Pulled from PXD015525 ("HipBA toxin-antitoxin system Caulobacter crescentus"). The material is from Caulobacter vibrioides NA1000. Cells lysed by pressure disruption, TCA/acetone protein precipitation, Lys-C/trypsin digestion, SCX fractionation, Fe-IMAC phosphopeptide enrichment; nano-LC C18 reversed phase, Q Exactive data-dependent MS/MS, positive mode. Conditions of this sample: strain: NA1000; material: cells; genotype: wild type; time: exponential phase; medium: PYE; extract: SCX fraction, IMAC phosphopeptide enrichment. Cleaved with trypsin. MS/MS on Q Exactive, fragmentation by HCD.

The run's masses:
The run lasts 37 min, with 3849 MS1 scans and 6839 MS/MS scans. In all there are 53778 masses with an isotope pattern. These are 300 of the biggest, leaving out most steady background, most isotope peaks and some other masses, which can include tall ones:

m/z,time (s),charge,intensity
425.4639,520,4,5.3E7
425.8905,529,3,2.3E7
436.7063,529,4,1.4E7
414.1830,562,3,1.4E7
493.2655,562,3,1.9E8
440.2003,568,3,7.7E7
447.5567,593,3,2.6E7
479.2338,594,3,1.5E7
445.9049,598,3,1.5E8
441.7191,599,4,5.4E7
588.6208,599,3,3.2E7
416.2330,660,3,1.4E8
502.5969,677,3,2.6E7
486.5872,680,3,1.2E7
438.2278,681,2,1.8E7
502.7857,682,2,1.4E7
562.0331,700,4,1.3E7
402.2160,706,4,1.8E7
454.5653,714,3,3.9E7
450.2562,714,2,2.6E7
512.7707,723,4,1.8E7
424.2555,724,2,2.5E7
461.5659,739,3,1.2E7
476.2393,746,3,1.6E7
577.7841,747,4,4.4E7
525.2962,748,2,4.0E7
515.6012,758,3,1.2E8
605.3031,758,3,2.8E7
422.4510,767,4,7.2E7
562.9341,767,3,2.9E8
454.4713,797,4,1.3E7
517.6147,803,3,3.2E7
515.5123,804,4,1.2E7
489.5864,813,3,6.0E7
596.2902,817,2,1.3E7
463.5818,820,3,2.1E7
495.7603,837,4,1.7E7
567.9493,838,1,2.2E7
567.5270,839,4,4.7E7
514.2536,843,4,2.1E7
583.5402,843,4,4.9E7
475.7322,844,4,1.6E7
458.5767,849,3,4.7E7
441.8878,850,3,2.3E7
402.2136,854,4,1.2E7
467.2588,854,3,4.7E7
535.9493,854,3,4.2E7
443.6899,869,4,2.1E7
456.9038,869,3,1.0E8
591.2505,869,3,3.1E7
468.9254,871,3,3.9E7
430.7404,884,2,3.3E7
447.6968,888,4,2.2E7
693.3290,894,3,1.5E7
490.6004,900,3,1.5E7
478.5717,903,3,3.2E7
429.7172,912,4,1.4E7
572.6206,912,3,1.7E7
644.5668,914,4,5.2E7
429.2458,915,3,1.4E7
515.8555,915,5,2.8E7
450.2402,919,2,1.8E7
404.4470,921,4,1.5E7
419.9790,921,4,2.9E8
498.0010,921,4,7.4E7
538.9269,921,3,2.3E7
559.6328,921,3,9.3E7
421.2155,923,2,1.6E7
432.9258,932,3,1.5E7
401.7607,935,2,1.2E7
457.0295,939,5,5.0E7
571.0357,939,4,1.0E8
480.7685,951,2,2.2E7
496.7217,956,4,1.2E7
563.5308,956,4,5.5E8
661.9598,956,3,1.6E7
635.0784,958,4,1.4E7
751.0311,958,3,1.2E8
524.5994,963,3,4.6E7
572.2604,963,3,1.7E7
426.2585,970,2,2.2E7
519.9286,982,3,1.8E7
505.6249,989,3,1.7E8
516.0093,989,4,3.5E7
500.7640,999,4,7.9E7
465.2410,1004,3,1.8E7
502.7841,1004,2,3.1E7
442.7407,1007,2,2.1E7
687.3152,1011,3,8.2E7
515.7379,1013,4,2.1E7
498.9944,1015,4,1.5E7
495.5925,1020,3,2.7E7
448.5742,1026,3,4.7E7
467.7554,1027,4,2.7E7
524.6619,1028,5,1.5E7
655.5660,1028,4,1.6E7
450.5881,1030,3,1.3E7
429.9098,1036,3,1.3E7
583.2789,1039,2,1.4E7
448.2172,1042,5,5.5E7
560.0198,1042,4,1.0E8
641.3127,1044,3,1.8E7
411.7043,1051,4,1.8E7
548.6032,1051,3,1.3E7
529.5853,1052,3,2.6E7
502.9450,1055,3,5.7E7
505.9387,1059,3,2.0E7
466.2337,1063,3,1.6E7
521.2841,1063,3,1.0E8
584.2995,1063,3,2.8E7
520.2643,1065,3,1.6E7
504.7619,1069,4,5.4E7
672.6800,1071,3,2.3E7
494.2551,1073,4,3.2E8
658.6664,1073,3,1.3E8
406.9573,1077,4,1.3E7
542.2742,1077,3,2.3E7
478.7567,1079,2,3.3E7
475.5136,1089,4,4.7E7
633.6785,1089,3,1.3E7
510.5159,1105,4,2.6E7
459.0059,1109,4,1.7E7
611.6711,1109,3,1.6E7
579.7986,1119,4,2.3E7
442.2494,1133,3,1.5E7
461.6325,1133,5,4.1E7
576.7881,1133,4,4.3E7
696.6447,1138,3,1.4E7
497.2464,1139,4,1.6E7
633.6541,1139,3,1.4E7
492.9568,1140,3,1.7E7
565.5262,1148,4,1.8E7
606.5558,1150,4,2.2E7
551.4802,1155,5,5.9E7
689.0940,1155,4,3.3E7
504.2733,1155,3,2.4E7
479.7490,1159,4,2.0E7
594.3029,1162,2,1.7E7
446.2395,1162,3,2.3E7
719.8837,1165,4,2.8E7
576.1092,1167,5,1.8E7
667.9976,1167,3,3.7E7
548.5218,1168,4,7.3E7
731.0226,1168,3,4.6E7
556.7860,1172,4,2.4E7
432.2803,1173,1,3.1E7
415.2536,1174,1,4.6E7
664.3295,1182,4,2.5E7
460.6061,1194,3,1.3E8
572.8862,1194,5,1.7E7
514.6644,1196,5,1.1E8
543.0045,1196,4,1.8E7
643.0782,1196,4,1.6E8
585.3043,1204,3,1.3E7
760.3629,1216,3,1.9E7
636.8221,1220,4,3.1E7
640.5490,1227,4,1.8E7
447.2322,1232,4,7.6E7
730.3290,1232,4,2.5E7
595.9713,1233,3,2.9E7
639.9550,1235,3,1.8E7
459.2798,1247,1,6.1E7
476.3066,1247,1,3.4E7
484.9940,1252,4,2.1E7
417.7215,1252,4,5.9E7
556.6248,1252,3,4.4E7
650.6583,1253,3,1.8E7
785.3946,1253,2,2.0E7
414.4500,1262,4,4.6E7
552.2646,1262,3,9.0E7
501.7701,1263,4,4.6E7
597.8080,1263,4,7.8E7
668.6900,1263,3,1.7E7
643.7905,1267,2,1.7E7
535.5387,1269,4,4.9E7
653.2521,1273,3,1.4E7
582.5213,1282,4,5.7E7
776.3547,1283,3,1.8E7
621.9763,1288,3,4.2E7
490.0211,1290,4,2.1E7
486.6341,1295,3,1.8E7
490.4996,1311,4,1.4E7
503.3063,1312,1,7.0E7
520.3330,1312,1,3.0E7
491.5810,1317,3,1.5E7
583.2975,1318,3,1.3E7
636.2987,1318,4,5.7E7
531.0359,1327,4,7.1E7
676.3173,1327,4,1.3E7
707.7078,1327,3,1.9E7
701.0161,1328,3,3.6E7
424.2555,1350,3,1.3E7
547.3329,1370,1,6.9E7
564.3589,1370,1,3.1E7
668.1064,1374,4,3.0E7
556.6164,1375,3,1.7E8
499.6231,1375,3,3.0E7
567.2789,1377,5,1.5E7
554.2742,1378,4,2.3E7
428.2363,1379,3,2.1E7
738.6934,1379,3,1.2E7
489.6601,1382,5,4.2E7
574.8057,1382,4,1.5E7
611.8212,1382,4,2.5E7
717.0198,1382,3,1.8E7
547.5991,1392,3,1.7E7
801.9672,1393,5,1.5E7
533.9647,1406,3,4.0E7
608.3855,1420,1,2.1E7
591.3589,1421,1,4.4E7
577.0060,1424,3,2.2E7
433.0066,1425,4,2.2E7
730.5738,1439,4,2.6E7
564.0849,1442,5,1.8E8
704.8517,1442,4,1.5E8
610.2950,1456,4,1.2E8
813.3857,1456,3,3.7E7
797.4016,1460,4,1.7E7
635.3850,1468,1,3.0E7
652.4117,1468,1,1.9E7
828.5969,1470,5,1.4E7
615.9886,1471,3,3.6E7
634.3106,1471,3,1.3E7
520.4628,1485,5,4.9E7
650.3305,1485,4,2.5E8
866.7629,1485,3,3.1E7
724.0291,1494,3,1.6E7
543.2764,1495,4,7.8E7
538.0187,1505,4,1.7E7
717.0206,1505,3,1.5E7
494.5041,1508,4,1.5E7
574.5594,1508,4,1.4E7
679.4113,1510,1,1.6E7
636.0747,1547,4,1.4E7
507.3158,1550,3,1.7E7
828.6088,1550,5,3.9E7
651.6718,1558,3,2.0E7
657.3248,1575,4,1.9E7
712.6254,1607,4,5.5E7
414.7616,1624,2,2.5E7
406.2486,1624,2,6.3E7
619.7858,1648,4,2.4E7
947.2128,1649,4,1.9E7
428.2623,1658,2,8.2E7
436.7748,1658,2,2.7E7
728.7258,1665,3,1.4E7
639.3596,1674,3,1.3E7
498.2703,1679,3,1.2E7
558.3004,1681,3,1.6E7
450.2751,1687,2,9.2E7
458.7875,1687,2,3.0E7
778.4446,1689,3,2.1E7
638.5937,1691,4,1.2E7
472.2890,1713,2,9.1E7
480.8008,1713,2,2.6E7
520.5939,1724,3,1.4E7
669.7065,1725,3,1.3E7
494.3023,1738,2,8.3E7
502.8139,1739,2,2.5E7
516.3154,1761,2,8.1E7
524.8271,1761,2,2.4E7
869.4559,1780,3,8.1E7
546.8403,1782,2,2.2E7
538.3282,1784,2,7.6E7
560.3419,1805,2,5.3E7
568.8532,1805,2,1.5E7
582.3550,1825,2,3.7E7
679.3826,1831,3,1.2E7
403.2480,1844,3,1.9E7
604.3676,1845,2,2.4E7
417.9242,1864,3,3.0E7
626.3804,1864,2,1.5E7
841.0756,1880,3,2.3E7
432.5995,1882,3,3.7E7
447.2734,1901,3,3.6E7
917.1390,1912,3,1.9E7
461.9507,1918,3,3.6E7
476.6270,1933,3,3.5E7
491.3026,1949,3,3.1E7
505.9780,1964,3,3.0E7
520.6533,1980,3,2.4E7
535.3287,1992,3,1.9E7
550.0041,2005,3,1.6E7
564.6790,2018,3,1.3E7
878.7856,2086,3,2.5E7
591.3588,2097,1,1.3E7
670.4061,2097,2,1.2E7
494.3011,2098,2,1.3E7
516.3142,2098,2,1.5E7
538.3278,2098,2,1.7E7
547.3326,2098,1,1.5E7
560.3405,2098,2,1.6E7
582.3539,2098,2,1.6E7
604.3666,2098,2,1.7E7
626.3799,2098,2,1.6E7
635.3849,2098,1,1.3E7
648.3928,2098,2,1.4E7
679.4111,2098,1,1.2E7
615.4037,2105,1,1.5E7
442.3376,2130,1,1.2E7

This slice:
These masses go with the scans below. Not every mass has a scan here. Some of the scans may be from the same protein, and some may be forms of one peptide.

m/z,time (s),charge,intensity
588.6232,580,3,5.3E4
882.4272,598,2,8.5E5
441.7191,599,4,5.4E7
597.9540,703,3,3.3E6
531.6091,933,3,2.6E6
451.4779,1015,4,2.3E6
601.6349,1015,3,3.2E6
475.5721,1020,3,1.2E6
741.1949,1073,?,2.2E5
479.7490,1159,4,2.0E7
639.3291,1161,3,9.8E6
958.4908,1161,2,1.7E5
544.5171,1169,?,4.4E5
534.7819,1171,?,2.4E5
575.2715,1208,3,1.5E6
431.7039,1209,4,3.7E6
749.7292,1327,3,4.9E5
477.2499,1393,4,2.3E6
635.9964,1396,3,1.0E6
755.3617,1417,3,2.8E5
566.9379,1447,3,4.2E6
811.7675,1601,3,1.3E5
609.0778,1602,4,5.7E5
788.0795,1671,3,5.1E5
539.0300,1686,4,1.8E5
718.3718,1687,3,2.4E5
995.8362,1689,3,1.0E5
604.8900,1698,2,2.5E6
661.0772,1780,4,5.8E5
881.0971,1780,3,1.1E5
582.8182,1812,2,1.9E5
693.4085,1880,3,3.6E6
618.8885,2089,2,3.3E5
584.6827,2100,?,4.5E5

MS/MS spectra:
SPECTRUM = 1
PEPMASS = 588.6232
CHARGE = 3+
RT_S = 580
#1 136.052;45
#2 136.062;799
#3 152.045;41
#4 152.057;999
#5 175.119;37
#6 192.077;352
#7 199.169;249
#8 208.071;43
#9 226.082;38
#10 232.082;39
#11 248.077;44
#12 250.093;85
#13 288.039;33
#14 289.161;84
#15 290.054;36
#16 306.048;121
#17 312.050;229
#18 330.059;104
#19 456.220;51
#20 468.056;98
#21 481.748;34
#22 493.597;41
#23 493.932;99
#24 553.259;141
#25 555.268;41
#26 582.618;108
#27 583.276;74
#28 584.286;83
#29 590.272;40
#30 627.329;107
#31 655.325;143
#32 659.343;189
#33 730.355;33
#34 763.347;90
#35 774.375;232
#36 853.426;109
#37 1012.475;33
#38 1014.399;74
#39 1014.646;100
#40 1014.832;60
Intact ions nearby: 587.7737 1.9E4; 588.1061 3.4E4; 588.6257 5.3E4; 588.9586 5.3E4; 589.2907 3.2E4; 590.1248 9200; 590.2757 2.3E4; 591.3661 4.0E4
Suggested sequence: RQGGANAPTHDQIENR
How sure: 0.99
From: Parvulin-like PPIase (CCNA_01759, A0A0H3C8Y4)
Fragment ions:
  175.12 y1 +R
  289.16 y2 +N
  659.34 y5 +QIE
  774.38 y6 +D
  456.22 y7(2+) +H
  1012.48 y8 +T
  555.27 y9(2+) +P
  584.29 b6
  655.33 b7 +A
  853.43 b9 +PT
  553.26 b11(2+) +HD
  627.33 a7
  582.62 prec-18(3+)

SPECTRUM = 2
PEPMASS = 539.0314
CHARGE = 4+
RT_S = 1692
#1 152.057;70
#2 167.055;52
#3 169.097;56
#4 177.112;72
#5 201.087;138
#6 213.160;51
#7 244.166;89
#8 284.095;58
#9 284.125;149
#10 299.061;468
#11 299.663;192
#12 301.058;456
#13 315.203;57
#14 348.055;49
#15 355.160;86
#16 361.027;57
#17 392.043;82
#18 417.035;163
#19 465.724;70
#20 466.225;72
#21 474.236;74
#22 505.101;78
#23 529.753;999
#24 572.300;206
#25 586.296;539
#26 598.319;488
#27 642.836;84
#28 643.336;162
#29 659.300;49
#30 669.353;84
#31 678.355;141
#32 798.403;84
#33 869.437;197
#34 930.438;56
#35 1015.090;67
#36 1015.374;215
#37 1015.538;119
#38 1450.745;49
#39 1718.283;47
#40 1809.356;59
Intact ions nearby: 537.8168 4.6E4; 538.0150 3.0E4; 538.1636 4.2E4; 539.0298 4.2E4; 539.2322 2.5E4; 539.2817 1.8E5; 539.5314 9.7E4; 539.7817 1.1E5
Suggested sequence: HNDLAHLEQLLAEAPADAPK
How sure: 0.90
From: 5-aminolevulinate synthase (CCNA_01417, A0A0H3C6H4)
Fragment ions:
  244.17 y2 +PK
  315.20 y3 +A
  598.32 y6 +PAD
  299.66 y6(2+)
  669.35 y7 +A
  798.40 y8 +E
  869.44 y9 +A
  930.44 b8
  465.72 b8(2+)
  529.75 b9(2+) +Q
  586.30 b10(2+) +L
  642.84 b11(2+) +L
  678.36 b12(2+) +A
  169.10 internal AP
  201.09 internal AE
  284.13 internal PAD
  355.16 internal APAD
  466.23 b8(2+) iso1

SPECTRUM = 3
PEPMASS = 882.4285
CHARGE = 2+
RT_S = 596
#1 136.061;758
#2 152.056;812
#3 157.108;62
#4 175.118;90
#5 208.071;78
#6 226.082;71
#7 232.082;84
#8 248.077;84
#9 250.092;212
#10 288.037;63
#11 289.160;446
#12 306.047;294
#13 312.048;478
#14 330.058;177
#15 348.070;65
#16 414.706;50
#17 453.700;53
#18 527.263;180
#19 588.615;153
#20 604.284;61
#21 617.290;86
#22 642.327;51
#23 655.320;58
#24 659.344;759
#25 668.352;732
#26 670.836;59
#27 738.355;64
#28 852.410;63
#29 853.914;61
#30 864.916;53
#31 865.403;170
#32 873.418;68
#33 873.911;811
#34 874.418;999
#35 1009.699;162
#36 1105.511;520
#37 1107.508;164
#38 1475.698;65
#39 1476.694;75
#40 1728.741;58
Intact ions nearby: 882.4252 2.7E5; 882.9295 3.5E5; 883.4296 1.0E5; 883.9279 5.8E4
The same neutral mass as scan 1, in a different charge state and at about the same time. The peaks in common include that scan's b7, y1, y2 and y5.
Suggested sequence: RQGGANAPTHDQIENR
How sure: 0.90
From: Parvulin-like PPIase (CCNA_01759, A0A0H3C8Y4)
Fragment ions:
  175.12 y1 +R
  289.16 y2 +N
  659.34 y5 +QIE
  655.32 b7
  1105.51 b11
  617.29 b12(2+) +Q
  1475.70 b14 +IE
  738.36 b14(2+)
  157.11 y1-18
  642.33 y5-17
  873.42 prec-18(2+)
  873.91 prec-17(2+)
  874.42 prec-17(2+) iso1
  1476.69 b14 iso1

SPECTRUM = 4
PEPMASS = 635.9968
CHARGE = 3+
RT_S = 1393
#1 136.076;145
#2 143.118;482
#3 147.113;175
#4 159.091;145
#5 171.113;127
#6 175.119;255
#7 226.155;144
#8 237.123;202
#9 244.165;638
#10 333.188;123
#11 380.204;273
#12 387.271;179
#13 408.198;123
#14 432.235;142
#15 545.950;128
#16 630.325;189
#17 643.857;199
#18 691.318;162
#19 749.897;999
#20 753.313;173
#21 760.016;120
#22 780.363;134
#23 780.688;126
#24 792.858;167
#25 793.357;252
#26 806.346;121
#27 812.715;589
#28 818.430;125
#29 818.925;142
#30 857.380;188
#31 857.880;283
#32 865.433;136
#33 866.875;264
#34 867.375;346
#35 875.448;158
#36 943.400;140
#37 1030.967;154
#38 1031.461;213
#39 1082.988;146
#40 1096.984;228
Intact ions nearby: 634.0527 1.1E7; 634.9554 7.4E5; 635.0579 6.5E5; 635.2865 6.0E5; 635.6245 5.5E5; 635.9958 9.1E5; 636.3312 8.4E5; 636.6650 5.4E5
Suggested sequence: GVNHPDLDRDALTDVLR
How sure: 0.90
From: Transcriptional regulator TipR (tipR, A0A0H3C6G9)
Fragment ions:
  175.12 y1 +R
  387.27 y3 +VL
  643.86 y11(2+)
  749.90 y13(2+) +PD
  818.43 y14(2+) +H
  545.95 y14(3+)
  875.45 y15(2+) +N
  408.20 b4
  380.20 a4
  630.33 prec-17(3+)
  818.93 y14(2+) iso1

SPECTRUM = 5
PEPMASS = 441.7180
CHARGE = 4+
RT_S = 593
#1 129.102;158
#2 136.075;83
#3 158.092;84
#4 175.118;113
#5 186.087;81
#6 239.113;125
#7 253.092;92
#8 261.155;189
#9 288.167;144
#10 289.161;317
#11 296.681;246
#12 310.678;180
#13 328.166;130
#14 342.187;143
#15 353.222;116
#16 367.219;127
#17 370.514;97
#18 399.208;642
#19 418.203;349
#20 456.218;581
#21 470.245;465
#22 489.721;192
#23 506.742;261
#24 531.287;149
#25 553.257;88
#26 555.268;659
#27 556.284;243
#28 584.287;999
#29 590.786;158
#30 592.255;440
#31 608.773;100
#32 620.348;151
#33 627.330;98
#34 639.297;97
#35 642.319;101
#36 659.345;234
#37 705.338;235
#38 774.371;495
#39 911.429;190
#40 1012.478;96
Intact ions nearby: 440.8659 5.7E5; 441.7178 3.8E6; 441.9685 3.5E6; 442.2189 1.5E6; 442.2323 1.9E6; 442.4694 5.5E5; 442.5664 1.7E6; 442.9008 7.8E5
The same neutral mass as scan 3, in a different charge state and at about the same time. The peaks in common include scan 3's y1, y2 and y5.
Suggested sequence: RQGGANAPTHDQIENR
How sure: 0.99
From: Parvulin-like PPIase (CCNA_01759, A0A0H3C8Y4)
Fragment ions:
  175.12 y1 +R
  289.16 y2 +N
  418.20 y3 +E
  531.29 y4 +I
  659.35 y5 +Q
  774.37 y6 +D
  911.43 y7 +H
  456.22 y7(2+)
  1012.48 y8 +T
  506.74 y8(2+)
  555.27 y9(2+) +P
  370.51 y9(3+)
  590.79 y10(2+) +A
  342.19 b3 +RQG
  399.21 b4 +G
  470.25 b5 +A
  584.29 b6 +N
  328.17 b7(2+) +A
  553.26 b11(2+)
  158.09 y1-17
  642.32 y5-17
  639.30 y11-17(2+)
  608.77 b12-17(2+)
  186.09 internal QG
  239.11 internal TH
  253.09 internal HD

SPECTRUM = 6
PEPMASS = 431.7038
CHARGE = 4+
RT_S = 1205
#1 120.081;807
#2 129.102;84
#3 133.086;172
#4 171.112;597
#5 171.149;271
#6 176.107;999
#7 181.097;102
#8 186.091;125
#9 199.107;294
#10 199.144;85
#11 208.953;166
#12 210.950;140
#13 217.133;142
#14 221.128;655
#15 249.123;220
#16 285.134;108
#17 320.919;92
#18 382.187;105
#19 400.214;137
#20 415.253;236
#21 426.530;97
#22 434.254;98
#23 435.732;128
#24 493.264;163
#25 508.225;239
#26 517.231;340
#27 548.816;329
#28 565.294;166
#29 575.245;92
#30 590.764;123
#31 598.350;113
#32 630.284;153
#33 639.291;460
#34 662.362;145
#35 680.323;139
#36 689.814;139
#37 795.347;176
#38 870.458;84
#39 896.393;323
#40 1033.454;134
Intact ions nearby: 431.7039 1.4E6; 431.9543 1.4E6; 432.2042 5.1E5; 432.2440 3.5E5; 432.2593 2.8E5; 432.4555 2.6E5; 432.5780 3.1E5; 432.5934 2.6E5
Suggested sequence: FTPTPFHTDDMMRK
How sure: 0.99
From: 5-aminolevulinate synthase (CCNA_01417, A0A0H3C6H4)
Fragment ions:
  434.25 y3 +MRK
  565.29 y4 +M
  680.32 y5 +D
  795.35 y6 +D
  896.39 y7 +T
  1033.45 y8 +H
  517.23 y8(2+)
  590.76 y9(2+) +F
  639.29 y10(2+) +P
  426.53 y10(3+)
  689.81 y11(2+) +T
  249.12 b2 +FT
  129.10 y1-18
  508.23 y8-18(2+)
  630.28 y10-18(2+)
  221.13 a2
  171.11 internal TP-28
  181.10 internal TP-18
  199.11 internal TP
  285.13 internal FH
  382.19 internal PFH
  120.08 imm(F)

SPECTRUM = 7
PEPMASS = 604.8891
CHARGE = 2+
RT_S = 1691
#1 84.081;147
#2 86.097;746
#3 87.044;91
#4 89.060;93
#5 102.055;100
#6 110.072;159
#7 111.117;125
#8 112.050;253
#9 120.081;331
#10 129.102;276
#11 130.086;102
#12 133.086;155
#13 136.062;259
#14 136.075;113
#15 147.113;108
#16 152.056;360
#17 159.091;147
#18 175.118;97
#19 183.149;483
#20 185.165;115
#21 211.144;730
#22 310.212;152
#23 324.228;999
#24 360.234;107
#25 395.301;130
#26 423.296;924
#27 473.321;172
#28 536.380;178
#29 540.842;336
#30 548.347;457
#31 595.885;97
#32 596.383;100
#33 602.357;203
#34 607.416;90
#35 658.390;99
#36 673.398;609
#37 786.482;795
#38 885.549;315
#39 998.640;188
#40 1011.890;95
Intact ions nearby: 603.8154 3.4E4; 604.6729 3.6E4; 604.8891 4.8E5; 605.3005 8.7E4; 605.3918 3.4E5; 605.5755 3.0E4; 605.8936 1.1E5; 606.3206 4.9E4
Suggested sequence: unidentified

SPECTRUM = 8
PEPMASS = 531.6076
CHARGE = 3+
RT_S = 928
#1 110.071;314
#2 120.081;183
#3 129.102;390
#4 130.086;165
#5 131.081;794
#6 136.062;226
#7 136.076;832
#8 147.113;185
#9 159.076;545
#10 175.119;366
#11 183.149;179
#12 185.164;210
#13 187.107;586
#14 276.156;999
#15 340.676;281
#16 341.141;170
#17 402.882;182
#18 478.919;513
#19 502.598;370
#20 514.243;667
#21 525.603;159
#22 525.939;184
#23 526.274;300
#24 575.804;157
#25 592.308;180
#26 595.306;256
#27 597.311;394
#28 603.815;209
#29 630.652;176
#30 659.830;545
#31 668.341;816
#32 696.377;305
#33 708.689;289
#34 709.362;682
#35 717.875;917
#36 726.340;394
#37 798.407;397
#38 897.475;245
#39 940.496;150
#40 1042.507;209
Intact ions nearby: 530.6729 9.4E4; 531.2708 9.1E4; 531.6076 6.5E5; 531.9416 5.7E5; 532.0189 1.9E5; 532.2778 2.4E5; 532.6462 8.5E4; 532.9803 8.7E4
Suggested sequence: SAVEQIREEGRYR
How sure: 0.99
From: 5-aminolevulinate synthase (CCNA_01417, A0A0H3C6H4)
Fragment ions:
  175.12 y1 +R
  276.16 y4(2+) +GRY
  340.68 y5(2+) +E
  603.82 y9(2+)
  668.34 y10(2+) +E
  717.88 y11(2+) +V
  478.92 y11(3+)
  502.60 y12(3+) +A
  159.08 b2 +SA
  1042.51 b9
  595.31 y9-17(2+)
  659.83 y10-17(2+)
  709.36 y11-17(2+)
  131.08 a2
  525.60 prec-18(3+)
  525.94 prec-17(3+)
  136.08 imm(Y)
  526.27 prec-17(3+) iso1

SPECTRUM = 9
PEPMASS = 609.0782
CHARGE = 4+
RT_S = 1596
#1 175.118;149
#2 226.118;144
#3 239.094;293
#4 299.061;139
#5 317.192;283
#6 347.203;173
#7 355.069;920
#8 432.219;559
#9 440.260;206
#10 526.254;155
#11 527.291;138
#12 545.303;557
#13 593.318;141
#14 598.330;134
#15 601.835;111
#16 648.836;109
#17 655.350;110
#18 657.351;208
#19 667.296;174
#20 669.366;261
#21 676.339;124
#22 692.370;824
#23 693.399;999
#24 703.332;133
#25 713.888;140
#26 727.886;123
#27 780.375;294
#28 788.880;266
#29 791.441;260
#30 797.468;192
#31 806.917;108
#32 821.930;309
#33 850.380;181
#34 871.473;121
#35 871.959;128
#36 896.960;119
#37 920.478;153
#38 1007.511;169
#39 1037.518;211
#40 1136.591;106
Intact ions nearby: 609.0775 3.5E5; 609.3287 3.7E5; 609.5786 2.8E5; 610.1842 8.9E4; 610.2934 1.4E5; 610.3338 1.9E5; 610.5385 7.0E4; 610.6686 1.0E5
Suggested sequence: RLADAAAKPQYQISEVFLDAAR
How sure: 0.99
From: Parvulin-like PPIase (CCNA_01759, A0A0H3C8Y4)
Fragment ions:
  175.12 y1 +R
  317.19 y3 +AA
  432.22 y4 +D
  545.30 y5 +L
  692.37 y6 +F
  791.44 y7 +V
  920.48 y8 +E
  1007.51 y9 +S
  527.29 b5
  598.33 b6 +A
  669.37 b7 +A
  797.47 b8 +K
  593.32 b11(2+) +PQY
  657.35 b12(2+) +Q
  713.89 b13(2+) +I
  821.93 b15(2+) +SE
  871.47 b16(2+) +V
  648.84 b12-17(2+)
  226.12 internal PQ

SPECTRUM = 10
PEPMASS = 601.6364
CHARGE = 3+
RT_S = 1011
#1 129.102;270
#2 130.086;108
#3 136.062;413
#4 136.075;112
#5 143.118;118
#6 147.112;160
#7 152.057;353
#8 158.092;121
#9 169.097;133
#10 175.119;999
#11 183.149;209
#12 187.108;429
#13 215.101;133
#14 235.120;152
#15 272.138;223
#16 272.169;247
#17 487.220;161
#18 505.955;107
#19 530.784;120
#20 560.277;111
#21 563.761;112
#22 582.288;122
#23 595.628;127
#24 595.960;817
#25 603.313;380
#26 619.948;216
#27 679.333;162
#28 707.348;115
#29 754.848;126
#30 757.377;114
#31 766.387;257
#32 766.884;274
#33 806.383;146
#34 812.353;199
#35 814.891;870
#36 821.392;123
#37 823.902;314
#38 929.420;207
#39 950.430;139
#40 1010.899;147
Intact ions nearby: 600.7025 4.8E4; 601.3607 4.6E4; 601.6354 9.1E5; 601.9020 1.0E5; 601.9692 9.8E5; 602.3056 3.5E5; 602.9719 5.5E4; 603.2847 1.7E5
Suggested sequence: RDQSIPRENFNVGDR
How sure: 0.99
From: Transcription termination/antitermination protein NusA (nusA, A0A0H3C3M7)
Fragment ions:
  175.12 y1 +R
  560.28 y5
  707.35 y6 +F
  821.39 y7 +N
  950.43 y8 +E
  766.39 y13(2+)
  823.90 y14(2+) +D
  272.14 b2 +RD
  487.22 b4 +QS
  679.33 b11(2+)
  757.38 b13(2+) +VG
  814.89 b14(2+) +D
  158.09 y1-17
  806.38 b14-17(2+)
  595.63 prec-18(3+)
  595.96 prec-17(3+)
  766.88 y13(2+) iso1

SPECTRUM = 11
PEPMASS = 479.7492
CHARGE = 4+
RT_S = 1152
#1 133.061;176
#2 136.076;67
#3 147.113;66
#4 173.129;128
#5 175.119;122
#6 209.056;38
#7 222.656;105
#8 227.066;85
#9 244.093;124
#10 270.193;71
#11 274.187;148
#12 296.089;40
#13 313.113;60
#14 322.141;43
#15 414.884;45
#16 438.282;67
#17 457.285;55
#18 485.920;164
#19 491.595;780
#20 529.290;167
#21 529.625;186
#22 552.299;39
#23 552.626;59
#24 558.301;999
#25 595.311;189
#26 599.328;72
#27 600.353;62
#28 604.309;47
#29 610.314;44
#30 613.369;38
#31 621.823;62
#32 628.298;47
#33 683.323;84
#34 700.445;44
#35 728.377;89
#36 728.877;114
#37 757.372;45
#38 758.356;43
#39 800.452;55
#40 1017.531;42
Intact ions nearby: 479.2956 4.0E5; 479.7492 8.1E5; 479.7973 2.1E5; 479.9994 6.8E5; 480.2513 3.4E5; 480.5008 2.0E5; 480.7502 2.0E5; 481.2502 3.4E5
Suggested sequence: DQSIPRENFNVGDRIR
How sure: 0.90
From: Transcription termination/antitermination protein NusA (nusA, A0A0H3C3M7)
Fragment ions:
  175.12 y1 +R
  222.66 y3(2+) +RI
  610.31 y10(2+)
  491.60 y12(3+) +PR
  529.29 y13(3+) +I
  558.30 y14(3+) +S
  244.09 b2 +DQ
  270.19 y2-18
  599.33 y5-17
  728.38 y12-17(2+)
  227.07 b2-17
  313.11 b3-18
  758.36 internal PRENFN
  529.63 y13(3+) iso1
  728.88 y12-17(2+) iso1

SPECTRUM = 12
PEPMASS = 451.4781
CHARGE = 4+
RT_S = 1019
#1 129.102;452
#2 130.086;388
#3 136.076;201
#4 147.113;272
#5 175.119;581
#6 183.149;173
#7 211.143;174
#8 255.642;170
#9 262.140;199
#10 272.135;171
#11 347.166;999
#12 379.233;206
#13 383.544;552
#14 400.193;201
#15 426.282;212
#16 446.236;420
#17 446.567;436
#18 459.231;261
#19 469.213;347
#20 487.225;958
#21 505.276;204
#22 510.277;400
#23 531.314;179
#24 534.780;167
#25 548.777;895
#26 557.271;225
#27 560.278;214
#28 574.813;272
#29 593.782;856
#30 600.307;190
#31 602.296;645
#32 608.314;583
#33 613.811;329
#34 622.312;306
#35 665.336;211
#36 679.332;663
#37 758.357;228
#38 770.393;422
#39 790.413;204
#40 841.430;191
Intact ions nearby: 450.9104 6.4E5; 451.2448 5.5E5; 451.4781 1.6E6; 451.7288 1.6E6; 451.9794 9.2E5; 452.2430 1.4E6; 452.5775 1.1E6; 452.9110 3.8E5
The same neutral mass as scan 10, at another charge and at about the same time. Shared peaks include that scan's b2, b4, b11(2+), y1 and y5.
Suggested sequence: RDQSIPRENFNVGDR
How sure: 0.99
From: Transcription termination/antitermination protein NusA (nusA, A0A0H3C3M7)
Fragment ions:
  175.12 y1 +R
  347.17 y3 +GD
  446.24 y4 +V
  560.28 y5 +N
  602.30 y10(2+)
  272.14 b2 +RD
  400.19 b3 +Q
  487.23 b4 +S
  600.31 b5 +I
  548.78 b9(2+)
  622.31 b10(2+) +F
  679.33 b11(2+) +N
  593.78 y10-17(2+)
  469.21 b4-18
  459.23 a4
  183.15 internal IP-28
  211.14 internal IP
  758.36 internal PRENFN

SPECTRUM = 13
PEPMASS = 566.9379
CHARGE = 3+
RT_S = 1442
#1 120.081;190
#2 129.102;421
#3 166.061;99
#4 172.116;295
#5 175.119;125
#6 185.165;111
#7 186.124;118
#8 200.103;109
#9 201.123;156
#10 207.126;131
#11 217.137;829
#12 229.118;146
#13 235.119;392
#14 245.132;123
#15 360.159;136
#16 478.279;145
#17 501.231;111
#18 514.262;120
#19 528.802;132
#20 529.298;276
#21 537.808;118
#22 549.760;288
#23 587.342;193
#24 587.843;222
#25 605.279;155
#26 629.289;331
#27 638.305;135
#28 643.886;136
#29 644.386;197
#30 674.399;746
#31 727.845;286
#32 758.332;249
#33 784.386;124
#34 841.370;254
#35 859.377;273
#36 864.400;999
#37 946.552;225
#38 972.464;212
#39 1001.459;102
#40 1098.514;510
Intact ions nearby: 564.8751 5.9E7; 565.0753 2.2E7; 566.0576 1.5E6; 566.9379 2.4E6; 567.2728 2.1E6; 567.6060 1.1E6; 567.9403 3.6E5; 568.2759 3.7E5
Suggested sequence: MLDLQPHPEGGWYR
How sure: 0.99
From: Cupin superfamily protein (CCNA_00552, A0A0H3C403)
Fragment ions:
  175.12 y1 +R
  638.31 y5
  864.40 y7 +PE
  1001.46 y8 +H
  501.23 y8(2+)
  1098.51 y9 +P
  549.76 y9(2+)
  727.85 y12(2+) +DLQ
  784.39 y13(2+) +L
  245.13 b2 +ML
  360.16 b3 +D
  605.28 y10-17(2+)
  217.14 a2

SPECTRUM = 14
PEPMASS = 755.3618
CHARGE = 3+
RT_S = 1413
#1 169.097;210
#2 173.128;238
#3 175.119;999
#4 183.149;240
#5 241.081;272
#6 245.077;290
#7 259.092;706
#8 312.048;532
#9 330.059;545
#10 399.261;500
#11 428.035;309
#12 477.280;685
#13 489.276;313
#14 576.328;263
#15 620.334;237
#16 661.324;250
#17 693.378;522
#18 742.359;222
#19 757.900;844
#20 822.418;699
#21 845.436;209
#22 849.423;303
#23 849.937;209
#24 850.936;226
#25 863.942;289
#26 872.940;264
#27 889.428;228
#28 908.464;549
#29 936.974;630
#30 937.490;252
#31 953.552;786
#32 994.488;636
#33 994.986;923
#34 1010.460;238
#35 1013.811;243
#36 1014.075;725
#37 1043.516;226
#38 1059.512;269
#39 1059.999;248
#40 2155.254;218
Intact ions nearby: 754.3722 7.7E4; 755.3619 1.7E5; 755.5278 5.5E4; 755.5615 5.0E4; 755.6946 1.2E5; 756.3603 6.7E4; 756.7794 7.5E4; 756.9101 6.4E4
Suggested sequence: IRLRLEGDPTSFEETAGDEE
How sure: 0.90
From: DUF3253 domain-containing protein (CCNA_03897, A0A0H3ICZ1)
Fragment ions:
  953.55 b8
  477.28 b8(2+)
  576.33 b10(2+) +PT
  693.38 b12(2+) +SF
  757.90 b13(2+) +E
  822.42 b14(2+) +E
  872.94 b15(2+) +T
  908.46 b16(2+) +A
  936.97 b17(2+) +G
  994.49 b18(2+) +D
  259.09 y2-18
  863.94 b15-18(2+)
  245.08 internal DE
  994.99 b18(2+) iso1

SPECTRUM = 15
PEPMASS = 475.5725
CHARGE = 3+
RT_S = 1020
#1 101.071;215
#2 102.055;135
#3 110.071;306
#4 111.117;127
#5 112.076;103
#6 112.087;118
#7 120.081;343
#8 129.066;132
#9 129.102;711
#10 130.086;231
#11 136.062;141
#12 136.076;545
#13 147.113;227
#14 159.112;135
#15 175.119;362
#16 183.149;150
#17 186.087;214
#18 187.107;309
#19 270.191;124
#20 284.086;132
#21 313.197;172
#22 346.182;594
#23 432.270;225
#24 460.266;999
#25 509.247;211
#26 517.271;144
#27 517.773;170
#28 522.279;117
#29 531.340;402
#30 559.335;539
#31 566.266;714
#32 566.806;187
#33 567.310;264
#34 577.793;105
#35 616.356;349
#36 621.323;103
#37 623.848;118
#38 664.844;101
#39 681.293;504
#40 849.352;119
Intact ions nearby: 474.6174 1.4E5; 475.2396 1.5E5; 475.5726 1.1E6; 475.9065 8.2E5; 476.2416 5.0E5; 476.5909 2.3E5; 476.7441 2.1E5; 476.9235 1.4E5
Suggested sequence: RGVFVGQDGYGNR
How sure: 0.99
From: NADH dehydrogenase (CCNA_01964, A0A0H3C8M7)
Fragment ions:
  175.12 y1 +R
  346.18 y3 +GN
  509.25 y4 +Y
  566.27 y5 +G
  681.29 y6 +D
  313.20 b3 +RGV
  460.27 b4 +F
  559.34 b5 +V
  616.36 b6 +G
  849.35 y8-17
  432.27 a4
  531.34 a5
  186.09 internal GQ
  101.07 imm(Q)
  112.09 imm(R-17)
  120.08 imm(F)
  136.08 imm(Y)

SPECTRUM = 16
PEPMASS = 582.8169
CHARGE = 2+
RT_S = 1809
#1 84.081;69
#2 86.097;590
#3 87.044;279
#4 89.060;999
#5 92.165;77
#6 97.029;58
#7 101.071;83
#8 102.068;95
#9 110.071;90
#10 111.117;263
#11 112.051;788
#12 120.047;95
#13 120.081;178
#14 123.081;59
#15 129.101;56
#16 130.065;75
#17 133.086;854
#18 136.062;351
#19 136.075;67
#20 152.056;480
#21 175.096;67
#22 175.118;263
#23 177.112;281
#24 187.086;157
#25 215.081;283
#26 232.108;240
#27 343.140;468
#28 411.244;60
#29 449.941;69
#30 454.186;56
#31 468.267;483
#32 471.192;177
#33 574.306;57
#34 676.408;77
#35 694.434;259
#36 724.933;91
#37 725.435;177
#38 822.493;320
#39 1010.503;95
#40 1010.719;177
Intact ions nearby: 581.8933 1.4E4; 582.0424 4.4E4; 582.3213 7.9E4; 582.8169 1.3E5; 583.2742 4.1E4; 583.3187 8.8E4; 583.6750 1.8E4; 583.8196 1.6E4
Suggested sequence: (fo)-WQQLLGHVR
How sure: 0.90
From: DUF3253 domain-containing protein (CCNA_03897, A0A0H3ICZ1)
Fragment ions:
  175.12 y1 +R
  411.24 y3 +HV
  468.27 y4 +G
  694.43 y6 +LL
  822.49 y7 +Q
  215.08 b1 +(fo)-W
  343.14 b2 +Q
  187.09 a1
  574.31 prec-17(2+)
  86.10 imm(L/I)
  101.07 imm(Q)
  110.07 imm(H)

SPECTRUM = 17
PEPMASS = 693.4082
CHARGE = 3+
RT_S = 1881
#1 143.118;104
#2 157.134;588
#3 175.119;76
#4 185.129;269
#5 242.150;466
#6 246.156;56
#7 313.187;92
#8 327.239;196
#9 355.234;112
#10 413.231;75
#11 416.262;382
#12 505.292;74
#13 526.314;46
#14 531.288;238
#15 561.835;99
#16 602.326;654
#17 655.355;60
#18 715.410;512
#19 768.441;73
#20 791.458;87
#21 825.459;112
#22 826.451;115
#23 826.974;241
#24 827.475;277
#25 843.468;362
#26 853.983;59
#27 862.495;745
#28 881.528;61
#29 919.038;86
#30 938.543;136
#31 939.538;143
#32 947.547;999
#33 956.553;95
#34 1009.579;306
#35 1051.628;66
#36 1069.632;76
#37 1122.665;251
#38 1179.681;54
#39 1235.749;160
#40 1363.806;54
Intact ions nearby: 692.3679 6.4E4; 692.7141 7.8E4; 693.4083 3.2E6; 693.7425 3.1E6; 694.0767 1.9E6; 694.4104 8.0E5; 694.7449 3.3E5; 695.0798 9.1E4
Suggested sequence: AIGIAANRLELLQIADAVAR
How sure: 0.99
From: Transcription termination/antitermination protein NusA (nusA, A0A0H3C3M7)
Fragment ions:
  175.12 y1 +R
  246.16 y2 +A
  416.26 y4 +AV
  531.29 y5 +D
  602.33 y6 +A
  715.41 y7 +I
  843.47 y8 +Q
  956.55 y9 +L
  1069.63 y10 +L
  791.46 y14(2+)
  826.97 y15(2+) +A
  862.50 y16(2+) +A
  919.04 y17(2+) +I
  947.55 y18(2+) +G
  185.13 b2 +AI
  242.15 b3 +G
  355.23 b4 +I
  1009.58 b10
  505.29 b10(2+)
  1122.67 b11 +L
  561.84 b11(2+)
  1235.75 b12 +L
  1363.81 b13 +Q
  825.46 y8-18
  413.23 y8-18(2+)
  938.54 y9-18
  1051.63 y10-18
  526.31 y10-18(2+)
  853.98 y16-17(2+)
  157.13 a2
  327.24 a4
  313.19 internal QIA
  827.48 y15(2+) iso1

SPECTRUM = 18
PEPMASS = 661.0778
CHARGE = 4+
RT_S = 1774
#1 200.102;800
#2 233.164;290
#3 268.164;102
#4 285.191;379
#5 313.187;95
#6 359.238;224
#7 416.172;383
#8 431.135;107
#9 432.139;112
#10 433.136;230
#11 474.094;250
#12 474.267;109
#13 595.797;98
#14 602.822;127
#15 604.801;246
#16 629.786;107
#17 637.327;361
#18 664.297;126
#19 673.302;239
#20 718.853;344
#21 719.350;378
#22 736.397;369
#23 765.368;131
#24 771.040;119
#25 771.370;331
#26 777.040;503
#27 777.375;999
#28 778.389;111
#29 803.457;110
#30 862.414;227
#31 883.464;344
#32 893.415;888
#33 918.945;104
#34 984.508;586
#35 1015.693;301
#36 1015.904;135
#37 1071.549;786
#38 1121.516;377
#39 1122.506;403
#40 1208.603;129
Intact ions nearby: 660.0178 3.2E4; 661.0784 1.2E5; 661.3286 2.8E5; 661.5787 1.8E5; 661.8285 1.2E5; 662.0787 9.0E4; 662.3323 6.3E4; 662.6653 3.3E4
Suggested sequence: AGALPTEFRFDPMHSTFVYDAIR
How sure: 0.99
From: DUF2272 domain-containing protein (CCNA_02831, A0A0H3CA37)
Fragment ions:
  359.24 y3 +AIR
  474.27 y4 +D
  637.33 y5 +Y
  736.40 y6 +V
  883.46 y7 +F
  984.51 y8 +T
  1071.55 y9 +S
  1208.60 y10 +H
  604.80 y10(2+)
  718.85 y12(2+) +PM
  777.04 y19(3+)
  200.10 b3 +AGA
  313.19 b4 +L
  595.80 y10-18(2+)
  918.95 y15-18(2+)
  285.19 a4
  778.39 internal PTEFRF
  719.35 y12(2+) iso1
  777.38 y19(3+) iso1

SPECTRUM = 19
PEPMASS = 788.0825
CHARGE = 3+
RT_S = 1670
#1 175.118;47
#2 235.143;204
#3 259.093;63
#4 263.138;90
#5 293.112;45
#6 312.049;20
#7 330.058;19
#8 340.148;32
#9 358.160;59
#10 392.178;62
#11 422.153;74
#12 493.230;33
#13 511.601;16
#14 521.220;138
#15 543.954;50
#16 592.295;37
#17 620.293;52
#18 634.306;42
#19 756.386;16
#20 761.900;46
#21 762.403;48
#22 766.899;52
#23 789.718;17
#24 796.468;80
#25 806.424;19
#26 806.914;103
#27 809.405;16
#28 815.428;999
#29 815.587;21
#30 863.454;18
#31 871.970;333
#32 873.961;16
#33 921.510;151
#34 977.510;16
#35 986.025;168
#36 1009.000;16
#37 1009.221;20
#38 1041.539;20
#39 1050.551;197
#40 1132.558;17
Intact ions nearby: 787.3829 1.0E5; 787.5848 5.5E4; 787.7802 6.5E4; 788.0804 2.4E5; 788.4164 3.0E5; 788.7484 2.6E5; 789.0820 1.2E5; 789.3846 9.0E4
Suggested sequence: VYEEVLPPFEIGRVQTQMAR
How sure: 0.90
From: Transcription termination/antitermination protein NusA (nusA, A0A0H3C3M7)
Fragment ions:
  175.12 y1 +R
  766.90 y13(2+)
  815.43 y14(2+) +P
  871.97 y15(2+) +L
  921.51 y16(2+) +V
  986.03 y17(2+) +E
  1050.55 y18(2+) +E
  263.14 b2 +VY
  392.18 b3 +E
  521.22 b4 +E
  620.29 b5 +V
  806.91 y14-17(2+)
  863.45 y15-17(2+)
  977.51 y17-17(2+)
  1041.54 y18-18(2+)
  756.39 b13-18(2+)
  806.42 b14-17(2+)
  235.14 a2
  493.23 a4
  592.30 a5
  259.09 internal EE
  293.11 internal YE
  340.15 internal EEV-18
  358.16 internal EEV
  422.15 internal YEE

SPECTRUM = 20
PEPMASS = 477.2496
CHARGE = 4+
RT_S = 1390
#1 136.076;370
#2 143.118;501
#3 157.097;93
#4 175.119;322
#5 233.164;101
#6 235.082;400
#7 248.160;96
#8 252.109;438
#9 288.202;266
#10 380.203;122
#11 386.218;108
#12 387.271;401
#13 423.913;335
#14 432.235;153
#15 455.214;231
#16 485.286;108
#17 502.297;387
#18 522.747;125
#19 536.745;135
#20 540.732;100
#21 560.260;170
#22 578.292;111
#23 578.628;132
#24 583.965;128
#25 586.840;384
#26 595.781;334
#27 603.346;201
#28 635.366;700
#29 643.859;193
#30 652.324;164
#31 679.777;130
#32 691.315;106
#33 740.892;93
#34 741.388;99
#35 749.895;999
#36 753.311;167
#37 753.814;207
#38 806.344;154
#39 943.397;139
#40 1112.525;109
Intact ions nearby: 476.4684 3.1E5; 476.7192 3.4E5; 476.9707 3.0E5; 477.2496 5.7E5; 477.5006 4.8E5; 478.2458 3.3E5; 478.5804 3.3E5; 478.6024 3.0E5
Same neutral mass as scan 4, at another charge and at about the same time. Recurring here: that scan's y1, y3, y11(2+) and y13(2+).
Suggested sequence: GVNHPDLDRDALTDVLR
How sure: 0.99
From: Transcriptional regulator TipR (tipR, A0A0H3C6G9)
Fragment ions:
  175.12 y1 +R
  288.20 y2 +L
  387.27 y3 +V
  502.30 y4 +D
  603.35 y5 +T
  643.86 y11(2+)
  749.90 y13(2+) +PD
  583.97 y15(3+) +NH
  157.10 b2 +GV
  560.26 b10(2+)
  595.78 b11(2+) +A
  652.32 b12(2+) +L
  740.89 y13-18(2+)
  741.39 y13-17(2+)
  252.11 internal NH

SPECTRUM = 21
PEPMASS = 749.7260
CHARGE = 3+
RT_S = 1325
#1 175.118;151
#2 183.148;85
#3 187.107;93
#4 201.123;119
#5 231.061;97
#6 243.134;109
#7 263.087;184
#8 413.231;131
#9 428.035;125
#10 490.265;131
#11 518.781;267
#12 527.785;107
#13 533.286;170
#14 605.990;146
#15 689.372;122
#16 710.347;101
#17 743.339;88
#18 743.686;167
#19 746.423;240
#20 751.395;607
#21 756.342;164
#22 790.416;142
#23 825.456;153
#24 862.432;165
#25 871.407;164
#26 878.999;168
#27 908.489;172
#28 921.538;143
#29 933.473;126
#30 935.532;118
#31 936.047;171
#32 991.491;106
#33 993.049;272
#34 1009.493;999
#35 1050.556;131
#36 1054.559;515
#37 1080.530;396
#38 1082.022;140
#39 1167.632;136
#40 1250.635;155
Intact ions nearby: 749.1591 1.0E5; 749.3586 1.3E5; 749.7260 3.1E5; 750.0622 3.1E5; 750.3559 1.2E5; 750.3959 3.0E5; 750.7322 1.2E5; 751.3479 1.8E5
Suggested sequence: LRNAAGLEATGIAPRPPAIDDE
How sure: 0.90
From: Palmitoyl-protein thioesterase ABHD10, mitochondrial (CCNA_01105, A0A0H3C5J8)
Fragment ions:
  263.09 y2 +DE
  756.34 y7
  1009.49 y9 +PR
  1080.53 y10 +A
  1250.64 y12 +GI
  825.46 b8
  413.23 b8(2+)
  1054.56 b11 +ATG
  527.79 b11(2+)
  746.42 b15(2+)
  879.00 b18(2+) +PPA
  935.53 b19(2+) +I
  993.05 b20(2+) +D
  1050.56 b21(2+) +D
  991.49 y9-18
  490.27 b10-18(2+)
  518.78 b11-18(2+)
  231.06 internal DD
  243.13 internal LE

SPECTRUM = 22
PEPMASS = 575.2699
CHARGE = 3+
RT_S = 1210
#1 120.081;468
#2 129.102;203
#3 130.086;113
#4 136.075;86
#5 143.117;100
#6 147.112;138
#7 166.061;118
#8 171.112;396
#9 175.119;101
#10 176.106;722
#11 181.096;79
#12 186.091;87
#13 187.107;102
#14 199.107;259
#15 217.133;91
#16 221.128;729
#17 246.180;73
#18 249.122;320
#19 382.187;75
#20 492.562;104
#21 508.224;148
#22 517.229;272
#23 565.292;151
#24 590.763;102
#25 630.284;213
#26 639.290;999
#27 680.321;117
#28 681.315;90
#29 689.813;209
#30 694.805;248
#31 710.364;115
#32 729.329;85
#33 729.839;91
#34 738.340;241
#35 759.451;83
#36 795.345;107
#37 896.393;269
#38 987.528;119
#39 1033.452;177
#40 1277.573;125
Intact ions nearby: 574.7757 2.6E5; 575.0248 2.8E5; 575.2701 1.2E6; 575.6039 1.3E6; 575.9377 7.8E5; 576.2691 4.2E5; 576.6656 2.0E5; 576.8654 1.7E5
The same neutral mass as scan 6, at another charge and at about the same time. Shared peaks include scan 6's y5, y6, y7, y8, y8(2+), y9(2+), y10(2+) and y11(2+).
Suggested sequence: FTPTPFHTDDMMRK
How sure: 0.99
From: 5-aminolevulinate synthase (CCNA_01417, A0A0H3C6H4)
Fragment ions:
  147.11 y1 +K
  565.29 y4 +MMR
  680.32 y5 +D
  795.35 y6 +D
  896.39 y7 +T
  1033.45 y8 +H
  517.23 y8(2+)
  590.76 y9(2+) +F
  1277.57 y10 +P
  639.29 y10(2+)
  689.81 y11(2+) +T
  738.34 y12(2+) +P
  492.56 y12(3+)
  249.12 b2 +FT
  129.10 y1-18
  130.09 y1-17
  508.22 y8-18(2+)
  630.28 y10-18(2+)
  729.33 y12-18(2+)
  221.13 a2
  171.11 internal TP-28
  181.10 internal TP-18
  199.11 internal TP
  382.19 internal PFH
  120.08 imm(F)

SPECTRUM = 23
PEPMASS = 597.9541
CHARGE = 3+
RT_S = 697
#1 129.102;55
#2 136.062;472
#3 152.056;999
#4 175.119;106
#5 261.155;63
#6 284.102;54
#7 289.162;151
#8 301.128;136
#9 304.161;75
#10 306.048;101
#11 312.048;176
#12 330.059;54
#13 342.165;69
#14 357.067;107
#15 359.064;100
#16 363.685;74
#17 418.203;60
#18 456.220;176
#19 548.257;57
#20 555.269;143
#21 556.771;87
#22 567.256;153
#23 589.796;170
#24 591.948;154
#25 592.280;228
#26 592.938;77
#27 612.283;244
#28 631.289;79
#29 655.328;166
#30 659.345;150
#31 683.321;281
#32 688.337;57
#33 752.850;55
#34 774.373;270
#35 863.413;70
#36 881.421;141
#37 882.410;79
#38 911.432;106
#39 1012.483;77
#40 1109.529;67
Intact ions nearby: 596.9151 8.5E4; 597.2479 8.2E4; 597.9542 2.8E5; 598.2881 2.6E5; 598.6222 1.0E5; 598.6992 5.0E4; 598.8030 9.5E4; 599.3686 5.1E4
Compared with scan 1, this peptide measures about 27.99 Da heavier. Recurring here: scan 1's y1, y2, y5, y6, y7(2+), y8 and y9(2+). Shifted by that mass, divided by the ion's charge: that scan's b6 to 612.28, b7 to 683.32, b9 to 881.42, b11(2+) to 567.26.
Suggested sequence: (fo)-RQGGANAPTHDQIENR
How sure: 0.70
Could also be: other - 0.30
From: Parvulin-like PPIase (CCNA_01759, A0A0H3C8Y4), if the peptide is right
Fragment ions:
  175.12 y1 +R
  289.16 y2 +N
  418.20 y3 +E
  659.35 y5 +QI
  774.37 y6 +D
  911.43 y7 +H
  456.22 y7(2+)
  1012.48 y8 +T
  1109.53 y9 +P
  555.27 y9(2+)
  612.28 b6
  683.32 b7 +A
  342.17 b7(2+)
  881.42 b9 +PT
  567.26 b11(2+) +HD
  631.29 b12(2+) +Q
  863.41 b9-18
  655.33 a7
  591.95 prec-18(3+)
  592.28 prec-17(3+)

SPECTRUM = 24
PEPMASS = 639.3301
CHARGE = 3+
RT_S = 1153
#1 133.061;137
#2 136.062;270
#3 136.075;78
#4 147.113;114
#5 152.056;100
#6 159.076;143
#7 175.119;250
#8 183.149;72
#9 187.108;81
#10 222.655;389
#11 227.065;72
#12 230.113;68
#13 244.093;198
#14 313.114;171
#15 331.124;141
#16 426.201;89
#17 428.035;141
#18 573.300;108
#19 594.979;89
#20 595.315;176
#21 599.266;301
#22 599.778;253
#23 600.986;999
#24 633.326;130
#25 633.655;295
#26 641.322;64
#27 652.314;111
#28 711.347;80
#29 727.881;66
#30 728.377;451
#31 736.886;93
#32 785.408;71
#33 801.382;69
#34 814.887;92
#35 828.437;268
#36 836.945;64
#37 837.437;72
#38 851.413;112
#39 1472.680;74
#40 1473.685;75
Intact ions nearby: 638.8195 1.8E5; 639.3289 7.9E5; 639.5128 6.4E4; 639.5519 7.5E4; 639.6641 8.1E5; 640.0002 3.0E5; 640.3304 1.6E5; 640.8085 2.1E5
The same neutral mass as scan 11, in a different charge state and at about the same time. The peaks in common include scan 11's b2, y1 and y3(2+).
Suggested sequence: DQSIPRENFNVGDRIR
How sure: 0.90
From: Transcription termination/antitermination protein NusA (nusA, A0A0H3C3M7)
Fragment ions:
  175.12 y1 +R
  222.66 y3(2+) +RI
  736.89 y12(2+)
  836.95 y14(2+) +SI
  600.99 y15(3+) +Q
  244.09 b2 +DQ
  331.12 b3 +S
  1472.68 b13
  814.89 b14(2+) +R
  727.88 y12-18(2+)
  728.38 y12-17(2+)
  828.44 y14-17(2+)
  227.07 b2-17
  313.11 b3-18
  426.20 b4-18
  633.33 prec-18(3+)
  633.66 prec-17(3+)
  1473.69 b13 iso1

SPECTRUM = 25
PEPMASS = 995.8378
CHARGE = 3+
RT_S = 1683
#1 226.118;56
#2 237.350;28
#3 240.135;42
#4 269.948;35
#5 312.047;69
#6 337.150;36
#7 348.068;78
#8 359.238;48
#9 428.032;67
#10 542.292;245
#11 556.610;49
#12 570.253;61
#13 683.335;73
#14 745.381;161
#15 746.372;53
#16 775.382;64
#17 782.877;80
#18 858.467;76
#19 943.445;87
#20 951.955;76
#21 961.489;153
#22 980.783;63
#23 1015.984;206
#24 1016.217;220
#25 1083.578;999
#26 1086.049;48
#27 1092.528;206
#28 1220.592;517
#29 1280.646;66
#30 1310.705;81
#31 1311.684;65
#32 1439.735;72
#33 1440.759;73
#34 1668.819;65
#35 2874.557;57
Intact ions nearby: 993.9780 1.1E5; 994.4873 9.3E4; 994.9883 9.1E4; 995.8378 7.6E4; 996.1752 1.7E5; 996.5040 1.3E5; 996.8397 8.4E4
Suggested sequence: MRLLMATSGMQPTQENLPQIEQEALR
How sure: 0.90
From: Parvulin-like PPIase (CCNA_01759, A0A0H3C8Y4)
Fragment ions:
  359.24 y3 +ALR
  745.38 y6 +EQE
  858.47 y7 +I
  1083.58 y9 +PQ
  542.29 y9(2+)
  1310.71 y11 +NL
  1439.74 y12 +E
  961.49 b9
  1092.53 b10 +M
  1220.59 b11 +Q
  951.96 b17(2+)
  943.45 b17-17(2+)
  226.12 internal QP
  570.25 internal PTQEN
  683.34 internal PTQENL

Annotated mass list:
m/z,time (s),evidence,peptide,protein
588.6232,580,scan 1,RQGGANAPTHDQIENR,Parvulin-like PPIase (A0A0H3C8Y4)
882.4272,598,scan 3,RQGGANAPTHDQIENR,Parvulin-like PPIase (A0A0H3C8Y4)
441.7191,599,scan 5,RQGGANAPTHDQIENR,Parvulin-like PPIase (A0A0H3C8Y4)
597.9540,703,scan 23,(fo)-RQGGANAPTHDQIENR (uncertain),"Parvulin-like PPIase (A0A0H3C8Y4), if the peptide is right"
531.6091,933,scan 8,SAVEQIREEGRYR,5-aminolevulinate synthase (A0A0H3C6H4)
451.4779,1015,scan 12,RDQSIPRENFNVGDR,nusA
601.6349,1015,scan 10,RDQSIPRENFNVGDR,nusA
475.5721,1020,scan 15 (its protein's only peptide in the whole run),RGVFVGQDGYGNR,NADH dehydrogenase (A0A0H3C8M7) (rests on one peptide)
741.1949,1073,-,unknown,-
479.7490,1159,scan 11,DQSIPRENFNVGDRIR,nusA
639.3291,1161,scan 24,DQSIPRENFNVGDRIR,nusA
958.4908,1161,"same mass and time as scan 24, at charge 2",DQSIPRENFNVGDRIR,nusA
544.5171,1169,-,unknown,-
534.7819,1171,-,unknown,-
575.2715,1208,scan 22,FTPTPFHTDDMMRK,5-aminolevulinate synthase (A0A0H3C6H4)
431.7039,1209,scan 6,FTPTPFHTDDMMRK,5-aminolevulinate synthase (A0A0H3C6H4)
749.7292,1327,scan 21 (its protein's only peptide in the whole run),LRNAAGLEATGIAPRPPAIDDE,"Palmitoyl-protein thioesterase ABHD10, mitochondrial (A0A0H3C5J8) (rests on one peptide)"
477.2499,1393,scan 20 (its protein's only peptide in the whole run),GVNHPDLDRDALTDVLR,tipR (rests on one peptide)
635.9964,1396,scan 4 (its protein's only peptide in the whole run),GVNHPDLDRDALTDVLR,tipR (rests on one peptide)
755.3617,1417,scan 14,IRLRLEGDPTSFEETAGDEE,DUF3253 domain-containing protein (A0A0H3ICZ1)
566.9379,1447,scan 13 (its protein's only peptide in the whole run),MLDLQPHPEGGWYR,Cupin superfamily protein (A0A0H3C403) (rests on one peptide)
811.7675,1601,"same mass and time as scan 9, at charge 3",RLADAAAKPQYQISEVFLDAAR,Parvulin-like PPIase (A0A0H3C8Y4)
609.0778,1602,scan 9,RLADAAAKPQYQISEVFLDAAR,Parvulin-like PPIase (A0A0H3C8Y4)
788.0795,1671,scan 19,VYEEVLPPFEIGRVQTQMAR,nusA
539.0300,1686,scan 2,HNDLAHLEQLLAEAPADAPK,5-aminolevulinate synthase (A0A0H3C6H4)
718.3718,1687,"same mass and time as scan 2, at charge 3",HNDLAHLEQLLAEAPADAPK,5-aminolevulinate synthase (A0A0H3C6H4)
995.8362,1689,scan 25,MRLLMATSGMQPTQENLPQIEQEALR,Parvulin-like PPIase (A0A0H3C8Y4)
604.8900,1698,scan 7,unknown,-
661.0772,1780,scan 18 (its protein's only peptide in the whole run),AGALPTEFRFDPMHSTFVYDAIR,DUF2272 domain-containing protein (A0A0H3CA37) (rests on one peptide)
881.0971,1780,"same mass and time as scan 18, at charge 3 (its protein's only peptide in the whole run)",AGALPTEFRFDPMHSTFVYDAIR,DUF2272 domain-containing protein (A0A0H3CA37) (rests on one peptide)
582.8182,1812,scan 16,(fo)-WQQLLGHVR,DUF3253 domain-containing protein (A0A0H3ICZ1)
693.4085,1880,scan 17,AIGIAANRLELLQIADAVAR,nusA
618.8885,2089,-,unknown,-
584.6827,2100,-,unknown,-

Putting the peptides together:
- Scans 1, 3, 5, 9 and 25: 3 peptides of Parvulin-like PPIase (CCNA_01759, A0A0H3C8Y4). These scans cover residues 75-100, 197-218 and 408-423 of its 449 residues. Scan 23 may belong here too.
- Scans 2, 6, 8 and 22: 3 peptides of 5-aminolevulinate synthase (CCNA_01417, A0A0H3C6H4). These scans cover residues 9-21, 161-180 and 373-386 of its 408 residues.
- Scans 10, 11, 12, 17, 19 and 24: 4 peptides of Transcription termination/antitermination protein NusA (nusA, A0A0H3C3M7). These scans cover residues 2-21, 102-121 and 173-189 of its 548 residues.
- Scans 14 and 16: 2 peptides of DUF3253 domain-containing protein (CCNA_03897, A0A0H3ICZ1). These scans cover residues 36-44 and 76-95 of its 95 residues.